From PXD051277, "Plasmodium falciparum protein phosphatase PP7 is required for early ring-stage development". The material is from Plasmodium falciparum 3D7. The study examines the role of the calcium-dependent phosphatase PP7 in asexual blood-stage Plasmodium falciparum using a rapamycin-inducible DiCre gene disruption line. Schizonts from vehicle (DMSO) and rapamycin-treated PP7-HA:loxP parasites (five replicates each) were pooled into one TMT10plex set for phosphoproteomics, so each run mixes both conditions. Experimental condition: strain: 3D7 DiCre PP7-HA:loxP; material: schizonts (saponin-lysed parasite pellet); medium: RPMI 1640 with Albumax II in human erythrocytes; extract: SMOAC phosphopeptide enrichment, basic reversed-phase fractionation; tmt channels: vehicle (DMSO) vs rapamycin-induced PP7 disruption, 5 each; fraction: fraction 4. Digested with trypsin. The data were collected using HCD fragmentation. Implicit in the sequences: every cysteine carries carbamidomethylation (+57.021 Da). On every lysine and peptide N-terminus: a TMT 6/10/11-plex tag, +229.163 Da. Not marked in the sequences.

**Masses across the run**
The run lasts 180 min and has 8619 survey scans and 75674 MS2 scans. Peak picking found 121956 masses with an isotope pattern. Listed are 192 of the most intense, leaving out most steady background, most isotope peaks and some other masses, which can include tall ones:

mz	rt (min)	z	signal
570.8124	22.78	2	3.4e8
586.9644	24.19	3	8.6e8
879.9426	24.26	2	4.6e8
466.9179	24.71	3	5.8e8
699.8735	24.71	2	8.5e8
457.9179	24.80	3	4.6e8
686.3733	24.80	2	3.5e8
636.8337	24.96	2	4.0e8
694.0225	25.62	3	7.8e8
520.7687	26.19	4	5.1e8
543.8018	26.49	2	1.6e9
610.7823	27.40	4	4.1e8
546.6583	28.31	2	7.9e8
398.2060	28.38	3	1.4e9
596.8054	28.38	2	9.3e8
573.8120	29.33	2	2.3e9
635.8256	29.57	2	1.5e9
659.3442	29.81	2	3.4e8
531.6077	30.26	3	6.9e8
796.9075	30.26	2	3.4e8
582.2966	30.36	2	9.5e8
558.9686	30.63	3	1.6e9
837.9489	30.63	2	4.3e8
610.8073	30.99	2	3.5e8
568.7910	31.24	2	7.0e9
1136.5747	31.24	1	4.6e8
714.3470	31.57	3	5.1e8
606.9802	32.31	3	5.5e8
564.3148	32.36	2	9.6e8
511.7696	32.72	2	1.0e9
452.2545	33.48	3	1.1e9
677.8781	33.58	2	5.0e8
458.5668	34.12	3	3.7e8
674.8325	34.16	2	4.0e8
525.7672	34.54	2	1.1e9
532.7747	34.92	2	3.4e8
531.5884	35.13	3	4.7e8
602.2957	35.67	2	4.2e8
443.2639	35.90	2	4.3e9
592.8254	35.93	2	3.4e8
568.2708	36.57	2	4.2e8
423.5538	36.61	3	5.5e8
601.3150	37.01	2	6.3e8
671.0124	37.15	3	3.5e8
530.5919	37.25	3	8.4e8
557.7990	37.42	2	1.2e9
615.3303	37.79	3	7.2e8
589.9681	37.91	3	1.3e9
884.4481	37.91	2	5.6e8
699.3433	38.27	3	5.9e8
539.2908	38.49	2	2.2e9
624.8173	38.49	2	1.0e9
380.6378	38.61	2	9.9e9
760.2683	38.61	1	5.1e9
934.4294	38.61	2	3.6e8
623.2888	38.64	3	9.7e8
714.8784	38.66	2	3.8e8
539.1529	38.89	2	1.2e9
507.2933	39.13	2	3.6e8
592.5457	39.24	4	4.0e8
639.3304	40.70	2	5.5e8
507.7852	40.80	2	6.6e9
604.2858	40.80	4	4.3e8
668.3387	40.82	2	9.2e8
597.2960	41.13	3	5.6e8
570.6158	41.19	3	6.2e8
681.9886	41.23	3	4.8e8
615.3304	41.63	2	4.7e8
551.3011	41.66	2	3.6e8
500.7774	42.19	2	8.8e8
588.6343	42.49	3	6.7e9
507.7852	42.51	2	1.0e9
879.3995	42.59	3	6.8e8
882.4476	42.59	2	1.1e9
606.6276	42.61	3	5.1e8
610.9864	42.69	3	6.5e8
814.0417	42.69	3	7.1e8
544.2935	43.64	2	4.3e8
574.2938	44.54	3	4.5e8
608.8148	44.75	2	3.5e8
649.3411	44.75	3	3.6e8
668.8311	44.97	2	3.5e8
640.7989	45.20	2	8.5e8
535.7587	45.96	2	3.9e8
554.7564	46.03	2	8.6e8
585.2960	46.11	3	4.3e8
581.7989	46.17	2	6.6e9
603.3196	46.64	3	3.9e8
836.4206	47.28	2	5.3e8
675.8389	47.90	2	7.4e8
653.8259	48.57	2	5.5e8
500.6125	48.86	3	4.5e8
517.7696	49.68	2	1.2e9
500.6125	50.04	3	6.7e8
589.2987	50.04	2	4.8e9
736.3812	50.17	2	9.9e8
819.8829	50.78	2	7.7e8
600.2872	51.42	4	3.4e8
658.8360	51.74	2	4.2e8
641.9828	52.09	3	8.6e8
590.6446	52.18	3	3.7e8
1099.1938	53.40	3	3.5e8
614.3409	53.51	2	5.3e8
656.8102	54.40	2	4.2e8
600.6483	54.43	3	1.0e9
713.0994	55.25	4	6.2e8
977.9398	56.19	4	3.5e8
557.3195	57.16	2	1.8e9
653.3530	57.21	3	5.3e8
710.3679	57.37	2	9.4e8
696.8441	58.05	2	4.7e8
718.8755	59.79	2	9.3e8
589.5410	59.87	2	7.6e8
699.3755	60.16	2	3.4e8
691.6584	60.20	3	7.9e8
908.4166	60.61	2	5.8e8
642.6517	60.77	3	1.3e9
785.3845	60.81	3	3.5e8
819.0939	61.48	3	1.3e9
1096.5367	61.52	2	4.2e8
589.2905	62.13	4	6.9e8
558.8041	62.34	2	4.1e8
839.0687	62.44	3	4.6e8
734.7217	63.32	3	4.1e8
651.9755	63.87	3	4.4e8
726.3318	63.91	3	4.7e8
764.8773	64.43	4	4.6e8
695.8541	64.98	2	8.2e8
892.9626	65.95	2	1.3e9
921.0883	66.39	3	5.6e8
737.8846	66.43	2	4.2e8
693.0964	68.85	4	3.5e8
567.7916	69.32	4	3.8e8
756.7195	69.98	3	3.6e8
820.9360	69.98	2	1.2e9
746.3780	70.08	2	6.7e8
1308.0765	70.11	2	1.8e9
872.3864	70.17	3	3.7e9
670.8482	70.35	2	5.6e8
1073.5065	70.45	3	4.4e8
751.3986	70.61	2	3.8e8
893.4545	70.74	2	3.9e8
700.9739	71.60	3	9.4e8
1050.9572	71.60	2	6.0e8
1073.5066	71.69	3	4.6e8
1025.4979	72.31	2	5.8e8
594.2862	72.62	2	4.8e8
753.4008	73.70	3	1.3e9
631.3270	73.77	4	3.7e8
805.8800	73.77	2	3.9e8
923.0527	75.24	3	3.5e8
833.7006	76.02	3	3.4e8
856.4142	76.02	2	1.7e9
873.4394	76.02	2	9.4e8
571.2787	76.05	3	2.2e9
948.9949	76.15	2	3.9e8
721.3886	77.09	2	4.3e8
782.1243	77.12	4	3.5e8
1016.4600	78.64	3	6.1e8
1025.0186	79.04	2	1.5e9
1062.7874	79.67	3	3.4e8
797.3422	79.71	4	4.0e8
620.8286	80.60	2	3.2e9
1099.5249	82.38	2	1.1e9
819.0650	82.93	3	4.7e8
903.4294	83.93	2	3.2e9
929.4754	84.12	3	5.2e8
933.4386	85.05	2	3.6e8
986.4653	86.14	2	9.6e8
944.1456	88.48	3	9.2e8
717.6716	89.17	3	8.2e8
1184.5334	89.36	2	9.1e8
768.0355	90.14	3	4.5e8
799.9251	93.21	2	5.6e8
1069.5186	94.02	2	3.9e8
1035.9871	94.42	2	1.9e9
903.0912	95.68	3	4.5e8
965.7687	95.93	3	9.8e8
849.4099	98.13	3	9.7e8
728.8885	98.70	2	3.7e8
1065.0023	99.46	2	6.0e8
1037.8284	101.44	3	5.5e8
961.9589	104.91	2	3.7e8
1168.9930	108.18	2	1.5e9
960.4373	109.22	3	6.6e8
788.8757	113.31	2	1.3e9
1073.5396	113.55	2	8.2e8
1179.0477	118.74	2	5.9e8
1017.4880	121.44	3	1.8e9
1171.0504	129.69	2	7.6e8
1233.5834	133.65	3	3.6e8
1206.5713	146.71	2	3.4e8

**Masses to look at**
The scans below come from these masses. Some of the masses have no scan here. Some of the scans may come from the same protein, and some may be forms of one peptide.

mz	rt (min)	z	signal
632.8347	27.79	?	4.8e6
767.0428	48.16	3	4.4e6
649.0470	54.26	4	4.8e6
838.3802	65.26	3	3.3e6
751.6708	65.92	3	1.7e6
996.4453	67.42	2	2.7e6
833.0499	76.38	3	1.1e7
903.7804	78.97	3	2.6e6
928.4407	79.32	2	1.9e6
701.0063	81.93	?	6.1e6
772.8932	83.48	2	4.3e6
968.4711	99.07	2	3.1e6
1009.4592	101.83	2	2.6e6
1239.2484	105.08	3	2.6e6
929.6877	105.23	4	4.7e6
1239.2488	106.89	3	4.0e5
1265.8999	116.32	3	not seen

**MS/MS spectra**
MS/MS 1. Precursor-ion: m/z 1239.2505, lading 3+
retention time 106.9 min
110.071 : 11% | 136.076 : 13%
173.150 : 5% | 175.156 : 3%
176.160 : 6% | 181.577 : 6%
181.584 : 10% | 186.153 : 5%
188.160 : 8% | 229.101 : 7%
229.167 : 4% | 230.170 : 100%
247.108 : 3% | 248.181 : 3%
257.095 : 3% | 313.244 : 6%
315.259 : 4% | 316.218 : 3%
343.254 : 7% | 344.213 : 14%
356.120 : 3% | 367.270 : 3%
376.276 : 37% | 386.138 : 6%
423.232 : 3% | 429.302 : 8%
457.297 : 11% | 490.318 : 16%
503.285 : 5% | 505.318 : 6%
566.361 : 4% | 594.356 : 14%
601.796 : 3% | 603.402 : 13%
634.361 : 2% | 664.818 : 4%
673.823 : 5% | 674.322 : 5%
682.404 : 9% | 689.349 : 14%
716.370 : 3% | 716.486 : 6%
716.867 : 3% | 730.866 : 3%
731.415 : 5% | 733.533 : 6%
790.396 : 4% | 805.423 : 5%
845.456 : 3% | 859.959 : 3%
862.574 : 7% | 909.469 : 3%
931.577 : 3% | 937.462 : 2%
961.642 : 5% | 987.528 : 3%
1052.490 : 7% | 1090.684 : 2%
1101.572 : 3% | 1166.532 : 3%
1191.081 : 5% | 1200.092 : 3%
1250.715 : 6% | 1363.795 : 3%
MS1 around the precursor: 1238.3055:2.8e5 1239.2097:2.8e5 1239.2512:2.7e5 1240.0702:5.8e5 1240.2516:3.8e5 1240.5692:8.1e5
Fragment assignments:
- y1, 376.28
- y2, 490.32
- y3, 603.40
- y4, 716.49
- y6, 931.58
- b1, 344.21
- b2, 457.30
- b3, 594.36
- b4, 731.42
- b5, 845.46
- b5(2+), 423.23
- b8(2+), 601.80
- b10(2+), 673.82
- b10-H2O(2+), 664.82
- a1, 316.22
- a2, 429.30
- a3, 566.36
- immonium H, 110.07
- whole tag, 230.17
- b10(2+) 13C, 674.32
Rank 1: NIHHNNNESGLVLS[+79.9663]AQES[+79.9663]VNS[+79.9663]ASQIINK, 0.35 / NIHHNNNES[+79.9663]GLVLS[+79.9663]AQES[+79.9663]VNSASQIINK, 0.10 / NIHHNNNES[+79.9663]GLVLSAQES[+79.9663]VNS[+79.9663]ASQIINK, 0.10 / NIHHNNNES[+79.9663]GLVLS[+79.9663]AQESVNS[+79.9663]ASQIINK, 0.10 / something else, 0.35
Localization is not certain.
From: Uncharacterized protein (PF3D7_0824900, Q8IB83), if the peptide is right

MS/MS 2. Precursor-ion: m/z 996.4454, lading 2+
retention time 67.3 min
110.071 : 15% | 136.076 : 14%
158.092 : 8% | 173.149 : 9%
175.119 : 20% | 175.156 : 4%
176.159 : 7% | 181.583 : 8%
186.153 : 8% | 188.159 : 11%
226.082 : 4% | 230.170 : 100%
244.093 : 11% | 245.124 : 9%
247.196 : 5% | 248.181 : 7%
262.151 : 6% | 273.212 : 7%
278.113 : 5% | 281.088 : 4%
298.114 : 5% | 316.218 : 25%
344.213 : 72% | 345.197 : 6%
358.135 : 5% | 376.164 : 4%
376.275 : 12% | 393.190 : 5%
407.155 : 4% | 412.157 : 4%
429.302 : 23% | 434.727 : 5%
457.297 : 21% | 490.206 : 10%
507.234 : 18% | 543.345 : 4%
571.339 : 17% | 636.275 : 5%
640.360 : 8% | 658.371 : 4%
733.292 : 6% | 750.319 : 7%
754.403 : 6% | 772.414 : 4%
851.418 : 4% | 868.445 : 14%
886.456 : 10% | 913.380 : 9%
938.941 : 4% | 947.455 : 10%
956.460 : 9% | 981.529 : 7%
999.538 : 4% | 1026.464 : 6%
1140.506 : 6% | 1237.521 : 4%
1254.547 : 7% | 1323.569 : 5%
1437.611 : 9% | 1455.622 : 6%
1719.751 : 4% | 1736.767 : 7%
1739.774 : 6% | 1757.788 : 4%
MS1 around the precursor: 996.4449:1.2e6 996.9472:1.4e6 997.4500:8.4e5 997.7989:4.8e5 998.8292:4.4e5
Fragment assignments:
- y1, 175.12
- y2, 262.15
- y3, 393.19
- y4, 507.23
- y5, 636.28
- y6, 750.32
- y7, 913.38
- y8, 1026.46
- y9, 1140.51
- y10, 1254.55
- b1, 344.21
- b2, 457.30
- b3, 571.34
- y1-NH3, 158.09
- y2-NH3, 245.12
- y3-NH3, 376.16
- y4-NH3, 490.21
- y6-NH3, 733.29
- y10-NH3, 1237.52
- y11-H3PO4, 1323.57
- y12-H3PO4, 1437.61
- b4-H3PO4, 640.36
- b5-H3PO4, 754.40
- b6-H3PO4, 868.45
- b7-H3PO4, 981.53
- a1, 316.22
- a2, 429.30
- a3, 543.35
- precursor-H3PO4(2+), 947.46
- int(NE-H2O), 226.08
- int(NE), 244.09
- int(YN), 278.11
- int(NEN), 358.14
- int(YNE), 407.16
- immonium Y, 136.08
- whole tag, 230.17
Rank 1: NINS[+79.9663]NNLYNENMSR, 0.99
From: Uncharacterized protein (PF3D7_0416900, C0H4A9)

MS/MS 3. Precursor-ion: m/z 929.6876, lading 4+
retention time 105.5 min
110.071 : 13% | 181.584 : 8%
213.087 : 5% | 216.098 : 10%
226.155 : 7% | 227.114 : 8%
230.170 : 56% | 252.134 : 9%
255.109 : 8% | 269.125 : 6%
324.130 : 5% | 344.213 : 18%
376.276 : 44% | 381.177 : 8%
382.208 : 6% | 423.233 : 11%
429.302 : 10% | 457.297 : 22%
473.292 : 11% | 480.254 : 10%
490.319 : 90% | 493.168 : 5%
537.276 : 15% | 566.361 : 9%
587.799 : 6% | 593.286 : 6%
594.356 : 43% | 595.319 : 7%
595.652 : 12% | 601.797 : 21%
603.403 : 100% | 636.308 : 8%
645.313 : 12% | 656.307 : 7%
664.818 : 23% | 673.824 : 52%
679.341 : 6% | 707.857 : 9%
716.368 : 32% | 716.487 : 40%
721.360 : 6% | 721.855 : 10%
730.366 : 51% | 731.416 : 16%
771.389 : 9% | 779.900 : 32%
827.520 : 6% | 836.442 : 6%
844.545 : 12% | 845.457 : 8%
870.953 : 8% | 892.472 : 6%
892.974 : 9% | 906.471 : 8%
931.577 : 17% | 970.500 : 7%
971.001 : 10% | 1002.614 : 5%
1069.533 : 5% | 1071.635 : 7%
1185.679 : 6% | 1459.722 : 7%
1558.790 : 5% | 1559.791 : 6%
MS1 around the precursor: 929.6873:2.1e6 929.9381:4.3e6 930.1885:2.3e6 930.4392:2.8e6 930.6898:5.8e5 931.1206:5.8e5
Fragment assignments:
- y1, 376.28
- y2, 490.32
- y3, 603.40
- y4, 716.49
- y5, 844.55
- y6, 931.58
- y7, 1002.61
- b1, 344.21
- b2, 457.30
- b3, 594.36
- b4, 731.42
- b5, 845.46
- b5(2+), 423.23
- b6(2+), 480.25
- b7(2+), 537.28
- b8(2+), 601.80
- b9(2+), 645.31
- b10(2+), 673.82
- b11, 1459.72
- b11(2+), 730.37
- b12, 1558.79
- b12(2+), 779.90
- b13(2+), 836.44
- y2-NH3, 473.29
- y5-NH3, 827.52
- y8-H3PO4, 1071.64
- y9-H3PO4, 1185.68
- b8-NH3(2+), 593.29
- b9-H2O(2+), 636.31
- b10-H2O(2+), 664.82
- b11-H2O(2+), 721.36
- b11-NH3(2+), 721.86
- b12-NH3(2+), 771.39
- b14-H3PO4(2+), 870.95
- b15-H3PO4(2+), 906.47
- b16-H3PO4(2+), 970.50
- a2, 429.30
- a3, 566.36
- int(SQ), 216.10
- immonium H, 110.07
- whole tag, 230.17
- b16-H3PO4(2+) 13C, 971.00
- b12 13C, 1559.79
Rank 1: NIHHNNNESGLVLS[+79.9663]AQES[+79.9663]VNS[+79.9663]ASQIINK, 0.98
From: Uncharacterized protein (PF3D7_0824900, Q8IB83)

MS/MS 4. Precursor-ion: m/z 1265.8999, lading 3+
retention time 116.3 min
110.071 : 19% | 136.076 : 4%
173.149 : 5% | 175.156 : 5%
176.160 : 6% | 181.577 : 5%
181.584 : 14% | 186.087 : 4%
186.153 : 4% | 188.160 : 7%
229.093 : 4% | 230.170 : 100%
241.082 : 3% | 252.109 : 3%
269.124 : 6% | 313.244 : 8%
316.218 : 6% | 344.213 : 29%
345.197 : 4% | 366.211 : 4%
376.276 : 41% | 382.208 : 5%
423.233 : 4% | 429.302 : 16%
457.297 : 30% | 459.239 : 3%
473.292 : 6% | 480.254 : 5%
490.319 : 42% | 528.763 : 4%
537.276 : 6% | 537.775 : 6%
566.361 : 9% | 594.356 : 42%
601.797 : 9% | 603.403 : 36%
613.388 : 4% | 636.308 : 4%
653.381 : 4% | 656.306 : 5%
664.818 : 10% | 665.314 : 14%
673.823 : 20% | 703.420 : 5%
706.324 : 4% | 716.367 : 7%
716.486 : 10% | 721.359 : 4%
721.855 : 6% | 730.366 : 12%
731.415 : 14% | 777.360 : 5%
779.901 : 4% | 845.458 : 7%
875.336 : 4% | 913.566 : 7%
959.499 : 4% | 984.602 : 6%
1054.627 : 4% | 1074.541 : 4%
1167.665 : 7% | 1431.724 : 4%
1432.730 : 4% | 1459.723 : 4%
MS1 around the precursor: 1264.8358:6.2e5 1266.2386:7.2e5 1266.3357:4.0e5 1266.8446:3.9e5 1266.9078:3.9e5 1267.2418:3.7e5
Against scan 3, this peptide measures about 79.96 Da heavier. The peaks in common include that scan's b10(2+), b11, b11(2+), b12(2+), y1, y2, y3 and y4.
Fragment assignments:
- y1, 376.28
- y2, 490.32
- y3, 603.40
- y4, 716.49
- b1, 344.21
- b2, 457.30
- b3, 594.36
- b4, 731.42
- b4(2+), 366.21
- b5, 845.46
- b5(2+), 423.23
- b6, 959.50
- b6(2+), 480.25
- b7(2+), 537.28
- b8(2+), 601.80
- b10(2+), 673.82
- b11, 1459.72
- b11(2+), 730.37
- b12(2+), 779.90
- y2-NH3, 473.29
- y6-H3PO4, 913.57
- y7-H3PO4, 984.60
- b7-NH3(2+), 528.76
- b9-H2O(2+), 636.31
- b10-H2O(2+), 664.82
- b10-NH3(2+), 665.31
- b11-H2O(2+), 721.36
- b11-NH3(2+), 721.86
- a1, 316.22
- a2, 429.30
- a3, 566.36
- a4, 703.42
- a11, 1431.72
- int(NN), 229.09
- int(HN), 252.11
- immonium H, 110.07
- whole tag, 230.17
- b7(2+) 13C, 537.78
- a11 13C, 1432.73
Rank 1: NIHHNNNESGLVLS[+79.9663]AQES[+79.9663]VNS[+79.9663]AS[+79.9663]QIINK, 0.80 / something else, 0.20
From: Uncharacterized protein (PF3D7_0824900, Q8IB83), if the peptide is right

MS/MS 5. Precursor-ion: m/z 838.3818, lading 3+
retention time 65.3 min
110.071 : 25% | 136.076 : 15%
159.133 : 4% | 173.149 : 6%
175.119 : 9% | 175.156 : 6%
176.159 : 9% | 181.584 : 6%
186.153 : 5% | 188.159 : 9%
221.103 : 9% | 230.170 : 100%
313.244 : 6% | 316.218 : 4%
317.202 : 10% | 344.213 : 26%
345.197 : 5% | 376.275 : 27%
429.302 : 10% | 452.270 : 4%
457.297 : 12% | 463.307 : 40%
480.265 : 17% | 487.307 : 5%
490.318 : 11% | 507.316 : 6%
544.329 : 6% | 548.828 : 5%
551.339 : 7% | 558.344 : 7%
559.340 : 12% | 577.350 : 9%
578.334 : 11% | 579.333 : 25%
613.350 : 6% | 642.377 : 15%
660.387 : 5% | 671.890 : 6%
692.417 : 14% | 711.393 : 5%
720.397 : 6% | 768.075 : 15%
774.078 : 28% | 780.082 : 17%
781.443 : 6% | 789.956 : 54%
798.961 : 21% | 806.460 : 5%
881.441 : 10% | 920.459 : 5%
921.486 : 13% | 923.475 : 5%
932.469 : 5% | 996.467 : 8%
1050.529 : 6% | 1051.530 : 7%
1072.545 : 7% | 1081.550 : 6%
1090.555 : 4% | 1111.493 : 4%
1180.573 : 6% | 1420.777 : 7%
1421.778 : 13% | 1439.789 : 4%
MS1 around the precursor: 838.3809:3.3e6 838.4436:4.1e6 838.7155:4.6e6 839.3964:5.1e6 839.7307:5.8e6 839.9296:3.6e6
Fragment assignments:
- y1, 376.28
- y2, 490.32
- b1, 317.20
- b2, 480.27
- b3, 579.33
- b4, 692.42
- b5, 806.46
- b6, 921.49
- b7, 1050.53
- y3-H3PO4, 559.34
- a2, 452.27
- a3, 551.34
- immonium H, 110.07
- immonium Y, 136.08
- whole tag, 230.17
- b7 13C, 1051.53
Rank 1: SYVLNDEETYEHM[+15.9949]S[+79.9663]NK, 0.50 / SYVLNDEETY[+79.9663]EHM[+15.9949]SNK, 0.25 / SYVLNDEET[+79.9663]YEHM[+15.9949]SNK, 0.25
Localization is not certain.
From: Uncharacterized protein (PF3D7_0310900, O77357)

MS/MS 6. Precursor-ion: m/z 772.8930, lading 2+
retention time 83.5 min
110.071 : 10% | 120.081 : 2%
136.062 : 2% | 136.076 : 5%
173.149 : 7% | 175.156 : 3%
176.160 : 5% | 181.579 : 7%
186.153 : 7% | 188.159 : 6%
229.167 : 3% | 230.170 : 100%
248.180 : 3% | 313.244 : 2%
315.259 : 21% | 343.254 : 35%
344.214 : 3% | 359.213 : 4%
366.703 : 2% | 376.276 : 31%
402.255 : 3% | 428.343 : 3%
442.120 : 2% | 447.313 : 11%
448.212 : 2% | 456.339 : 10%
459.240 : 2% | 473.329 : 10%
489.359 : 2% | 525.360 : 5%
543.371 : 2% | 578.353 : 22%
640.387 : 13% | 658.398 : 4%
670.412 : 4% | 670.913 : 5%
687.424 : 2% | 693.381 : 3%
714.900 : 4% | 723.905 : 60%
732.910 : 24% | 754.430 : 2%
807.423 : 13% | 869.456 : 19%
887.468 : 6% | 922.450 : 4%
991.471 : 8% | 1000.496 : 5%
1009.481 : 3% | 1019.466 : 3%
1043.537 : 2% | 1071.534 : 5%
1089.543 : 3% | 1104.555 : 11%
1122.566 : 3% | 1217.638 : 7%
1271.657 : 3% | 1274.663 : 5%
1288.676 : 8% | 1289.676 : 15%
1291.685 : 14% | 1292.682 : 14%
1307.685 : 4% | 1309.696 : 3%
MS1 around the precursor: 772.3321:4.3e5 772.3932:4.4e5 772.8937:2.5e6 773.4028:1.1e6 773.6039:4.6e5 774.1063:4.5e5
Fragment assignments:
- y1, 376.28
- y2, 447.31
- y3, 578.35
- y4, 693.38
- y5, 807.42
- y6, 922.45
- b1, 343.25
- b2, 456.34
- y7-H3PO4, 991.47
- y8-H3PO4, 1104.56
- b3-H3PO4, 525.36
- b4-H3PO4, 640.39
- b5-H3PO4, 754.43
- b6-H3PO4, 869.46
- b7-H3PO4, 1000.50
- b8-H3PO4, 1071.53
- a1, 315.26
- a2, 428.34
- precursor-H3PO4(2+), 723.91
- whole tag, 230.17
Rank 1: LIS[+79.9663]DNDMAK, 0.99
From: Uncharacterized protein (PF3D7_0416900, C0H4A9)

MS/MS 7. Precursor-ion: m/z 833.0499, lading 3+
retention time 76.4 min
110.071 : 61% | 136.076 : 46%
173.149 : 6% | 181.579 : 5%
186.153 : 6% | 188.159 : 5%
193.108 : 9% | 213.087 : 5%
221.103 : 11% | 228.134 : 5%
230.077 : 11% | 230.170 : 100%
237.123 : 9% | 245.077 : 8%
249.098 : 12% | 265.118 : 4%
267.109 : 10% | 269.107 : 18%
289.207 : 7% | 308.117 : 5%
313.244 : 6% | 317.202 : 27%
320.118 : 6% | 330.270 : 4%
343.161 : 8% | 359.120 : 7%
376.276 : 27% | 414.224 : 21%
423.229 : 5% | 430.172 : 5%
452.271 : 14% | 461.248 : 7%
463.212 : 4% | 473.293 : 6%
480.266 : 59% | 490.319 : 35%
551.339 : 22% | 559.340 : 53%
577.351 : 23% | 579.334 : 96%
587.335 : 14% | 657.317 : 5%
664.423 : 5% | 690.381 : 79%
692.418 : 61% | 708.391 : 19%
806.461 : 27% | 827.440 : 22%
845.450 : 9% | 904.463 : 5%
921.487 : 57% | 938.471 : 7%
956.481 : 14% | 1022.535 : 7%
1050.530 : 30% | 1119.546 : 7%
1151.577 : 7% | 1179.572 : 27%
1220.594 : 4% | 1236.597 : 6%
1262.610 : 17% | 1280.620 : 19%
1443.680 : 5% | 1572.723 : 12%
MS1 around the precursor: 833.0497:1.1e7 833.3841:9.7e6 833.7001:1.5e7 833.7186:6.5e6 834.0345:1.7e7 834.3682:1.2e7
Fragment assignments:
- y1, 376.28
- y2, 490.32
- y3, 657.32
- y5(2+), 463.21
- b1, 317.20
- b2, 480.27
- b3, 579.33
- b4, 692.42
- b5, 806.46
- b6, 921.49
- b7, 1050.53
- b8, 1179.57
- b9, 1280.62
- b10, 1443.68
- b11, 1572.72
- y2-NH3, 473.29
- y3-H3PO4, 559.34
- y4-H3PO4, 690.38
- y5-H3PO4, 827.44
- y5-H3PO4(2+), 414.22
- y6-H3PO4, 956.48
- y7-H3PO4, 1119.55
- y8-H3PO4, 1220.59
- b6-NH3, 904.46
- b9-H2O, 1262.61
- a1, 289.21
- a2, 452.27
- a3, 551.34
- a4, 664.42
- a7, 1022.54
- a8, 1151.58
- int(LN), 228.13
- int(ND), 230.08
- int(TY-CO), 237.12
- int(DE), 245.08
- int(EH-H2O), 249.10
- int(TY), 265.12
- int(EH), 267.11
- int(HM), 269.11
- int(LND), 343.16
- int(NDE), 359.12
- int(YEH), 430.17
- immonium H, 110.07
- immonium Y, 136.08
- whole tag, 230.17
Rank 1: SYVLNDEETYEHMS[+79.9663]NK, 0.99
From: Uncharacterized protein (PF3D7_0310900, O77357)

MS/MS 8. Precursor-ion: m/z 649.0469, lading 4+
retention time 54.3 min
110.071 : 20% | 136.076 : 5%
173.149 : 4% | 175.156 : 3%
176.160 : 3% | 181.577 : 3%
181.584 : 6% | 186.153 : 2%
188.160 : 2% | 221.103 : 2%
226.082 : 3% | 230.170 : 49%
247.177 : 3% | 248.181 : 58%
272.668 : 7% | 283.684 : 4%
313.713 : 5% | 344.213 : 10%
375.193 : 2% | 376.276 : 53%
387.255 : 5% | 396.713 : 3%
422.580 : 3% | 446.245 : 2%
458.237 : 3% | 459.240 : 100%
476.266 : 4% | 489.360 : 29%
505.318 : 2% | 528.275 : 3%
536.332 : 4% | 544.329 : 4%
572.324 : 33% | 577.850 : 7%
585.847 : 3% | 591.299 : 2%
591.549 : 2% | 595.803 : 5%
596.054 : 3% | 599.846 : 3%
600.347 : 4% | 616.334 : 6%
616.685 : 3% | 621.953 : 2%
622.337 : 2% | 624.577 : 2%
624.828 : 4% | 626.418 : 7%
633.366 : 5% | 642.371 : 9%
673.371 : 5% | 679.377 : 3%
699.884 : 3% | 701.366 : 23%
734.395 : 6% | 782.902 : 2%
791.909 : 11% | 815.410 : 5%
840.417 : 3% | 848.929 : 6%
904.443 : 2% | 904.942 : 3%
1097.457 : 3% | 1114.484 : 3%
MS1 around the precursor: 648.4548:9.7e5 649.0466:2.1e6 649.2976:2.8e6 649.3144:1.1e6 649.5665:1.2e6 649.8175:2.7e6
Fragment assignments: nothing assigned
Rank 1: unidentified

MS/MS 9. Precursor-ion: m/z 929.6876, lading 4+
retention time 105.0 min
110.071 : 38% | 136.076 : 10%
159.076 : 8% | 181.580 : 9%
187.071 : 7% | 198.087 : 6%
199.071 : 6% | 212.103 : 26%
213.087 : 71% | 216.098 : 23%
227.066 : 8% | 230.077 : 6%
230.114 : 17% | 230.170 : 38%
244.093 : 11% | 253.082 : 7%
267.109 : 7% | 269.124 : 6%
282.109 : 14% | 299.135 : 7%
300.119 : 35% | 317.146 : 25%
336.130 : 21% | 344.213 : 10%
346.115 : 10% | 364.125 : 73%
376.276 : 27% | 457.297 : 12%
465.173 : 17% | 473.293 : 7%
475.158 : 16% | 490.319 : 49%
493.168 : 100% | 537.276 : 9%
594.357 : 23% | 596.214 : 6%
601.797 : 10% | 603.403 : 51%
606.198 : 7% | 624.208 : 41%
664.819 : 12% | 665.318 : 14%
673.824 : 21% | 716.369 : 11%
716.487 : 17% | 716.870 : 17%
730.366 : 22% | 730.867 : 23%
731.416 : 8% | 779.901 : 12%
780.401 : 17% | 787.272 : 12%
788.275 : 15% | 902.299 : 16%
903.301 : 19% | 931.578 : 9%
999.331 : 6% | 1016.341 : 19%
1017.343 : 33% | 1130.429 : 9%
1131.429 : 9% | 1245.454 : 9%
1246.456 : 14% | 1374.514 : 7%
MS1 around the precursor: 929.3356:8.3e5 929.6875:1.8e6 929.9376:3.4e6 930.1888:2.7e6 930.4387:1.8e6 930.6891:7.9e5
The same precursor as scan 3. The peaks in common include that scan's b10(2+), b11(2+), b12(2+), y1, y2, y3, y4 and y6.
Fragment assignments:
- y1, 376.28
- y2, 490.32
- y3, 603.40
- y4, 716.49
- y6, 931.58
- b1, 344.21
- b2, 457.30
- b3, 594.36
- b4, 731.42
- b7(2+), 537.28
- b8(2+), 601.80
- b10(2+), 673.82
- b11(2+), 730.37
- b12(2+), 779.90
- y2-NH3, 473.29
- b10-H2O(2+), 664.82
- immonium H, 110.07
- whole tag, 230.17
- b10-H2O(2+) 13C, 665.32
- b11(2+) 13C, 730.87
- b12(2+) 13C, 780.40
Rank 1: NIHHNNNESGLVLS[+79.9663]AQES[+79.9663]VNS[+79.9663]ASQIINK, 0.70 / NIHHNNNESGLVLSAQES[+79.9663]VNS[+79.9663]AS[+79.9663]QIINK, 0.05 / something else, 0.25
Localization is not certain.
From: Uncharacterized protein (PF3D7_0824900, Q8IB83), if the peptide is right

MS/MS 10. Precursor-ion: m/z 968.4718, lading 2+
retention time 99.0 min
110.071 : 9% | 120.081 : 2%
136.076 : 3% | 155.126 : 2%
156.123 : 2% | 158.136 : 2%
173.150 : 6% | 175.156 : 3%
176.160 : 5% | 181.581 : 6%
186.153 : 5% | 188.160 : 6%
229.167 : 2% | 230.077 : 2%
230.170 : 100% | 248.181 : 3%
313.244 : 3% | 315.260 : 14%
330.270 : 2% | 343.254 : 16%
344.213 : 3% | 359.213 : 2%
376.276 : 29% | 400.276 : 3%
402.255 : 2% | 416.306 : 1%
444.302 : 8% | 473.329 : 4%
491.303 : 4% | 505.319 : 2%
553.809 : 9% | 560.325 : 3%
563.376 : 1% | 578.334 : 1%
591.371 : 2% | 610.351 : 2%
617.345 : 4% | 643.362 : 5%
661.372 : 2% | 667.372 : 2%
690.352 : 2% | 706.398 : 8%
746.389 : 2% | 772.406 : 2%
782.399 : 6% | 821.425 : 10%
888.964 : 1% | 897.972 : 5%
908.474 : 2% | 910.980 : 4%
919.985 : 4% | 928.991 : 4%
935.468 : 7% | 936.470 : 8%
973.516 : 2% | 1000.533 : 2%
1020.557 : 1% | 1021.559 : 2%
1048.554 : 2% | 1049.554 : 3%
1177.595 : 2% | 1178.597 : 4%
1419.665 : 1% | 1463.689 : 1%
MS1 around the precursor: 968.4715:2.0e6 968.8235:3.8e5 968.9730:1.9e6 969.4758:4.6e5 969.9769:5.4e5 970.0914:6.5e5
Fragment assignments:
- y1, 376.28
- y2, 491.30
- y3, 578.33
- b1, 343.25
- b2, 444.30
- b3, 591.37
- b4, 706.40
- b5, 821.43
- b6, 935.47
- b7, 1048.55
- b8, 1177.60
- y3-H2O, 560.33
- y4-H3PO4, 661.37
- a1, 315.26
- a2, 416.31
- a3, 563.38
- a7, 1020.56
- immonium F, 120.08
- whole tag, 230.17
- b6 13C, 936.47
Rank 1: ITFDDNIET[+79.9663]SDK, 0.90 / ITFDDNIETS[+79.9663]DK, 0.10
Localization is not certain.
From: Uncharacterized protein (PF3D7_0416900, C0H4A9)

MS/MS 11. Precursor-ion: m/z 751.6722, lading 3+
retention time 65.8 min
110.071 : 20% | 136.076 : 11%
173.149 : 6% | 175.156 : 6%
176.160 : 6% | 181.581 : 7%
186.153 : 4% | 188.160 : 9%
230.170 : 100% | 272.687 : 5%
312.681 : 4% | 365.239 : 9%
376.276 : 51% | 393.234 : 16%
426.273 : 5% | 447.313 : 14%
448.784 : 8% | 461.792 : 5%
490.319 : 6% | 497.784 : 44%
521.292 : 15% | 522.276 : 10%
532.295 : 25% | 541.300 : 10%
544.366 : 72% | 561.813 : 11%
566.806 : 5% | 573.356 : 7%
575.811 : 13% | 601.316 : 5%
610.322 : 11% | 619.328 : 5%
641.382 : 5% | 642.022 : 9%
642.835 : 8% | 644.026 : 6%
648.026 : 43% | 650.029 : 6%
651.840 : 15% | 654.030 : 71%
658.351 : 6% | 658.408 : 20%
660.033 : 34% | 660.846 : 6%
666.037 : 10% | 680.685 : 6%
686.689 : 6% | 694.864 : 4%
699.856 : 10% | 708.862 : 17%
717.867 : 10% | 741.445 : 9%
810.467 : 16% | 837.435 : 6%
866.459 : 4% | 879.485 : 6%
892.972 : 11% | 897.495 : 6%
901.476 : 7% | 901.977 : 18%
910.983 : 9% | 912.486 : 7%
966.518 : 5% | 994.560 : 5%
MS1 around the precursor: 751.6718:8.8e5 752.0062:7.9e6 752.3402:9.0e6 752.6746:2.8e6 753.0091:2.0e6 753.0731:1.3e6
Fragment assignments: nothing assigned
Rank 1: not identified

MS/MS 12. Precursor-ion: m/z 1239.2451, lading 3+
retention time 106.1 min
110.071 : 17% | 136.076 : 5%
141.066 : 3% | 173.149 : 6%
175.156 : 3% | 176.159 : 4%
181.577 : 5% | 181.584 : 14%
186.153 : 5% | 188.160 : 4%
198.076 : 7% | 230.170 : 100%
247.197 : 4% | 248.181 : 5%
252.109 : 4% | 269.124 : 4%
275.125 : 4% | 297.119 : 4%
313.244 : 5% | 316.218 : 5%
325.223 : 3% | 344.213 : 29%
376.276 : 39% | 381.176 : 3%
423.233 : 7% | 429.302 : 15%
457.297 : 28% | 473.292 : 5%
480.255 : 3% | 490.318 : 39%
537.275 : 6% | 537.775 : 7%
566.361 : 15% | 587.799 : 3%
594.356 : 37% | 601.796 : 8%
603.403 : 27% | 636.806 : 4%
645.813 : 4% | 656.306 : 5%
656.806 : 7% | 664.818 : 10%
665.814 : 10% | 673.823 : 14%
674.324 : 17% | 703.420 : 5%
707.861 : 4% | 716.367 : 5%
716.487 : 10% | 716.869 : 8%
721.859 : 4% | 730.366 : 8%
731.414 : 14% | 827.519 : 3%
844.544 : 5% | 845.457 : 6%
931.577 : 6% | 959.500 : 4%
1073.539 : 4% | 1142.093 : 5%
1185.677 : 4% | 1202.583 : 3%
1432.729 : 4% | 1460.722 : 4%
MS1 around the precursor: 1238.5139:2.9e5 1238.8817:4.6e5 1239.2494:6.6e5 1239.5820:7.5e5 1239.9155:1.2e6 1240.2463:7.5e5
The same neutral mass as scan 3, in a different charge state. Shared peaks include scan 3's b10(2+), b11(2+), y1, y2, y3, y4, y5 and y6.
Fragment assignments:
- y1, 376.28
- y2, 490.32
- y3, 603.40
- y4, 716.49
- y5, 844.54
- y6, 931.58
- b1, 344.21
- b2, 457.30
- b3, 594.36
- b4, 731.41
- b5, 845.46
- b5(2+), 423.23
- b6, 959.50
- b6(2+), 480.26
- b7, 1073.54
- b7(2+), 537.28
- b8, 1202.58
- b8(2+), 601.80
- b10(2+), 673.82
- b11(2+), 730.37
- y2-NH3, 473.29
- y5-NH3, 827.52
- y9-H3PO4, 1185.68
- b10-H2O(2+), 664.82
- b11-NH3(2+), 721.86
- a1, 316.22
- a2, 429.30
- a3, 566.36
- a4, 703.42
- int(HN), 252.11
- int(HH), 275.13
- immonium H, 110.07
- whole tag, 230.17
- b7(2+) 13C, 537.78
- b10(2+) 13C, 674.32
Rank 1: NIHHNNNESGLVLS[+79.9663]AQES[+79.9663]VNS[+79.9663]ASQIINK, 0.75 / something else, 0.25
From: Uncharacterized protein (PF3D7_0824900, Q8IB83), if the peptide is right

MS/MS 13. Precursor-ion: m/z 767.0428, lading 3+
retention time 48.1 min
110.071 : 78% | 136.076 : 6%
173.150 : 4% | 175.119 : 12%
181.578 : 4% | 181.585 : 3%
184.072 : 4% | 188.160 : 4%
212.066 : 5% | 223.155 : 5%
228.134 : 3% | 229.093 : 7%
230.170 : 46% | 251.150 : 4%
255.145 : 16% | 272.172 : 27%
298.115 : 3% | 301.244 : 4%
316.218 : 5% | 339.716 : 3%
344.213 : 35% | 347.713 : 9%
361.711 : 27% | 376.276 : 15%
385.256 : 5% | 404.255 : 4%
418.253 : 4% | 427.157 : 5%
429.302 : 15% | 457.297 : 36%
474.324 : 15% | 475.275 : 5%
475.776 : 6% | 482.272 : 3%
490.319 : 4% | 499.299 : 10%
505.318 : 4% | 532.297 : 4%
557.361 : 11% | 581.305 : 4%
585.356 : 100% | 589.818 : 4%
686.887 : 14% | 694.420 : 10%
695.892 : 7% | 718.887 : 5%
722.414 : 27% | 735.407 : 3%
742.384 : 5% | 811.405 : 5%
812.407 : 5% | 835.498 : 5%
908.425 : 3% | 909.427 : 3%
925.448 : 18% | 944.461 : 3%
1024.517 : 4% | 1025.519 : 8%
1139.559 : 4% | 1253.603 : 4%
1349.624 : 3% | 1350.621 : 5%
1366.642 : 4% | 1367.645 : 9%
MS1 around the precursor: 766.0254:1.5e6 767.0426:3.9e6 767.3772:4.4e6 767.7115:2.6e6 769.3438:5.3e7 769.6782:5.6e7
Fragment assignments:
- y1, 175.12
- y2, 272.17
- y3, 385.26
- y4, 499.30
- y6, 742.38
- b1, 344.21
- b2, 457.30
- b3, 585.36
- b4, 722.41
- b4(2+), 361.71
- b5, 835.50
- b5(2+), 418.25
- b6(2+), 475.28
- b7(2+), 532.30
- y2-NH3, 255.15
- y4-NH3, 482.27
- y7-H3PO4, 811.41
- y8-H3PO4, 925.45
- y9-H3PO4, 1024.52
- y12-H3PO4, 1366.64
- a1, 316.22
- a2, 429.30
- a3, 557.36
- a4, 694.42
- int(HI-CO), 223.16
- int(IN), 228.13
- int(NN), 229.09
- int(HI), 251.15
- immonium H, 110.07
- whole tag, 230.17
- y7-H3PO4 13C, 812.41
Rank 1: NIQHINNNVNS[+79.9663]NENIPR, 0.99
From: Uncharacterized protein (PF3D7_0310900, O77357)

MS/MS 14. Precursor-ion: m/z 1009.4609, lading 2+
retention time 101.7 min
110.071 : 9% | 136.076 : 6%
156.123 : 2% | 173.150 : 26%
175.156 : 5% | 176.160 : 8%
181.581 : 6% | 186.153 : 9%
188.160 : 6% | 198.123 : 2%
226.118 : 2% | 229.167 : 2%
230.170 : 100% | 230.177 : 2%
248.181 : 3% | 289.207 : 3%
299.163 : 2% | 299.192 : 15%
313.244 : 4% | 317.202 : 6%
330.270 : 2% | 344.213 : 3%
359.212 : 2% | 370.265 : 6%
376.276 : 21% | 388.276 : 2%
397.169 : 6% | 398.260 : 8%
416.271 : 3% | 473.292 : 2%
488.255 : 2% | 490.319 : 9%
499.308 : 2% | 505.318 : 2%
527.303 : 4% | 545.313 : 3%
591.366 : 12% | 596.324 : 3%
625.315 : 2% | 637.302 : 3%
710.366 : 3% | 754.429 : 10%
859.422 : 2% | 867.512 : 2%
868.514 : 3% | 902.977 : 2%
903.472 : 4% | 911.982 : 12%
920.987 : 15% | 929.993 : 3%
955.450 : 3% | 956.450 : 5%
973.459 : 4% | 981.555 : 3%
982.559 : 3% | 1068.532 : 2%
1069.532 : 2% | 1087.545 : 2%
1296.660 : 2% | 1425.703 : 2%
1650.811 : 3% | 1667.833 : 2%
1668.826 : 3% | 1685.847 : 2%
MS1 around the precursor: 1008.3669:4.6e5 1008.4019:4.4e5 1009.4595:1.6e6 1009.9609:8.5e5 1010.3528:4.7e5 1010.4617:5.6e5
Fragment assignments:
- y1, 376.28
- y2, 490.32
- y3, 591.37
- y4, 754.43
- y5, 867.51
- y6, 981.56
- b1, 397.17
- y2-NH3, 473.29
- b2-H3PO4, 398.26
- b3-H3PO4, 527.30
- immonium Y, 136.08
- whole tag, 230.17
- y6 13C, 982.56
Rank 1: S[+79.9663]VES[+79.9663]NMNIYTNK, 0.98
From: Uncharacterized protein (PF3D7_0310900, O77357)

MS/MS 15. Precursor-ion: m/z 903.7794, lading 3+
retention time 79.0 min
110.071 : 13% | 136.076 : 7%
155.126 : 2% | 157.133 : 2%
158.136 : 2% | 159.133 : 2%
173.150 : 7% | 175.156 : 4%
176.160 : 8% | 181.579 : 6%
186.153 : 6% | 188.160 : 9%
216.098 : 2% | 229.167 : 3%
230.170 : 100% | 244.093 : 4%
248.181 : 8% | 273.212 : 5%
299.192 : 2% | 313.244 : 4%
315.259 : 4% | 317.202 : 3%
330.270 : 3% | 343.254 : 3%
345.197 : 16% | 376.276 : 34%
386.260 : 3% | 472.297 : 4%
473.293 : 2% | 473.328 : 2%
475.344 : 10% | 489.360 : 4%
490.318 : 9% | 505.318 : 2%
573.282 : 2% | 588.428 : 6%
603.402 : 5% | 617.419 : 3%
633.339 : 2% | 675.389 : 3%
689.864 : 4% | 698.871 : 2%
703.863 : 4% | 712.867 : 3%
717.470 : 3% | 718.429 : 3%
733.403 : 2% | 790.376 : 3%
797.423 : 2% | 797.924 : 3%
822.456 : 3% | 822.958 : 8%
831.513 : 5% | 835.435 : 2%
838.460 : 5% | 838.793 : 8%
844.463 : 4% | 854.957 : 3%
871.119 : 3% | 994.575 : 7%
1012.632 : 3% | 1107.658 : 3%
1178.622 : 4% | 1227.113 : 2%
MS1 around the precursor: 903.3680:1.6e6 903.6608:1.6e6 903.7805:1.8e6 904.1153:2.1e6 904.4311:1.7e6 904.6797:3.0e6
Fragment assignments:
- y1, 376.28
- y2, 490.32
- b1, 343.25
- b2, 472.30
- b7(2+), 675.39
- b9(2+), 797.42
- y2-NH3, 473.29
- a1, 315.26
- immonium Y, 136.08
- whole tag, 230.17
- b9(2+) 13C, 797.92
Rank 1: IEYEKLDEDQSES[+79.9663]NNK selected as M+1, 0.45 / IEYEKLDEDQS[+79.9663]ESNNK selected as M+1, 0.30 / something else, 0.25
Localization is not certain.
From: Uncharacterized protein (PF3D7_0310900, O77357), if the peptide is right

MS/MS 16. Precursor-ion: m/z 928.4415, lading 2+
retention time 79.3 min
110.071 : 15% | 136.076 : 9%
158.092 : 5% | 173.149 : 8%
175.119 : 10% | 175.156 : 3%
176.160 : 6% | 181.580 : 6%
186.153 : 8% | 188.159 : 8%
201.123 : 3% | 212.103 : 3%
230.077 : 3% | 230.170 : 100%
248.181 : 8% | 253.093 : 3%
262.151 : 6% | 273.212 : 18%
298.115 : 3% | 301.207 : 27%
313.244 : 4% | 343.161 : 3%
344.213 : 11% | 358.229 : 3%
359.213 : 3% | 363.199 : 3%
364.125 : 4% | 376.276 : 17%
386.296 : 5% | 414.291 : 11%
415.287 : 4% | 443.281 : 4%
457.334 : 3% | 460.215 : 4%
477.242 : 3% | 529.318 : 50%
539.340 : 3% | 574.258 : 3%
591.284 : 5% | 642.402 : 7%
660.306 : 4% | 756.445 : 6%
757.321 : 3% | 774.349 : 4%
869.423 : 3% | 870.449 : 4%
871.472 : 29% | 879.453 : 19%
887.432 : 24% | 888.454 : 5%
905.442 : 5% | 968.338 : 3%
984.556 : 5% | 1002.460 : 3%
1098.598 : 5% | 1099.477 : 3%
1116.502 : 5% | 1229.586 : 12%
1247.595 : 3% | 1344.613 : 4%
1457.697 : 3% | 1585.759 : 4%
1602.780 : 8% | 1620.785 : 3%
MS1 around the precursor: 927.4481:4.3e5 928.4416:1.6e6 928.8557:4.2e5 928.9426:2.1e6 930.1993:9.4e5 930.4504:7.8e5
Fragment assignments:
- y1, 175.12
- y2, 262.15
- y3, 363.20
- y4, 477.24
- y5, 591.28
- b1, 301.21
- b2, 414.29
- b3, 529.32
- b4, 642.40
- b5, 756.45
- b6, 871.47
- b7, 984.56
- b8, 1098.60
- y1-NH3, 158.09
- y4-NH3, 460.22
- y5-NH3, 574.26
- y6-H3PO4, 660.31
- y7-H3PO4, 774.35
- y8-H3PO4, 887.43
- y9-H3PO4, 1002.46
- y10-H3PO4, 1116.50
- y11-H3PO4, 1229.59
- y12-H3PO4, 1344.61
- y13-H3PO4, 1457.70
- b9-H2O, 1247.60
- a1, 273.21
- a2, 386.30
- precursor-H3PO4(2+), 879.45
- int(ND), 230.08
- int(DIN), 343.16
- whole tag, 230.17
Rank 1: ALDINDLNS[+79.9663]NNTSR, 0.99
From: Uncharacterized protein (PF3D7_0310900, O77357)

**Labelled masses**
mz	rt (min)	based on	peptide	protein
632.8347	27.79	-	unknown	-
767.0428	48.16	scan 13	NIQHINNNVNS[+79.9663]NENIPR	Uncharacterized protein (O77357)
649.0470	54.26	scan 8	unknown	-
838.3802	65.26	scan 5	SYVLNDEETYEHM[+15.9949]S[+79.9663]NK (site uncertain)	Uncharacterized protein (O77357)
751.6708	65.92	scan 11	unknown	-
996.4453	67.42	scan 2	NINS[+79.9663]NNLYNENMSR	Uncharacterized protein (C0H4A9)
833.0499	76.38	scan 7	SYVLNDEETYEHMS[+79.9663]NK	Uncharacterized protein (O77357)
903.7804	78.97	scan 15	IEYEKLDEDQSES[+79.9663]NNK selected as M+1 (only a guess)	Uncharacterized protein (O77357), if the peptide is right
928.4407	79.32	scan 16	ALDINDLNS[+79.9663]NNTSR	Uncharacterized protein (O77357)
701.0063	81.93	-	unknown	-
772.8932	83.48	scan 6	LIS[+79.9663]DNDMAK	Uncharacterized protein (C0H4A9)
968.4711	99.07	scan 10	ITFDDNIET[+79.9663]SDK (site uncertain)	Uncharacterized protein (C0H4A9)
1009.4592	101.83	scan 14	S[+79.9663]VES[+79.9663]NMNIYTNK	Uncharacterized protein (O77357)
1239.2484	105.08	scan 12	NIHHNNNESGLVLS[+79.9663]AQES[+79.9663]VNS[+79.9663]ASQIINK (uncertain)	Uncharacterized protein (Q8IB83), if the peptide is right
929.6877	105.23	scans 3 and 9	NIHHNNNESGLVLS[+79.9663]AQES[+79.9663]VNS[+79.9663]ASQIINK	Uncharacterized protein (Q8IB83)
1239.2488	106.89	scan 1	NIHHNNNESGLVLS[+79.9663]AQES[+79.9663]VNS[+79.9663]ASQIINK (only a guess)	Uncharacterized protein (Q8IB83), if the peptide is right
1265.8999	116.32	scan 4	NIHHNNNESGLVLS[+79.9663]AQES[+79.9663]VNS[+79.9663]AS[+79.9663]QIINK (uncertain)	Uncharacterized protein (Q8IB83), if the peptide is right

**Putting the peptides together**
- Scans 2, 6 and 10: 3 peptides of Uncharacterized protein (PF3D7_0416900, C0H4A9). These scans cover residues 770-783, 1600-1608 and 1652-1663 of its 2422 residues.
- Scans 5, 7, 13, 14 and 16: 4 peptides of Uncharacterized protein (PF3D7_0310900, O77357). These scans cover residues 333-349, 450-465, 709-720 and 724-737 of its 786 residues. Scan 15 may belong here too.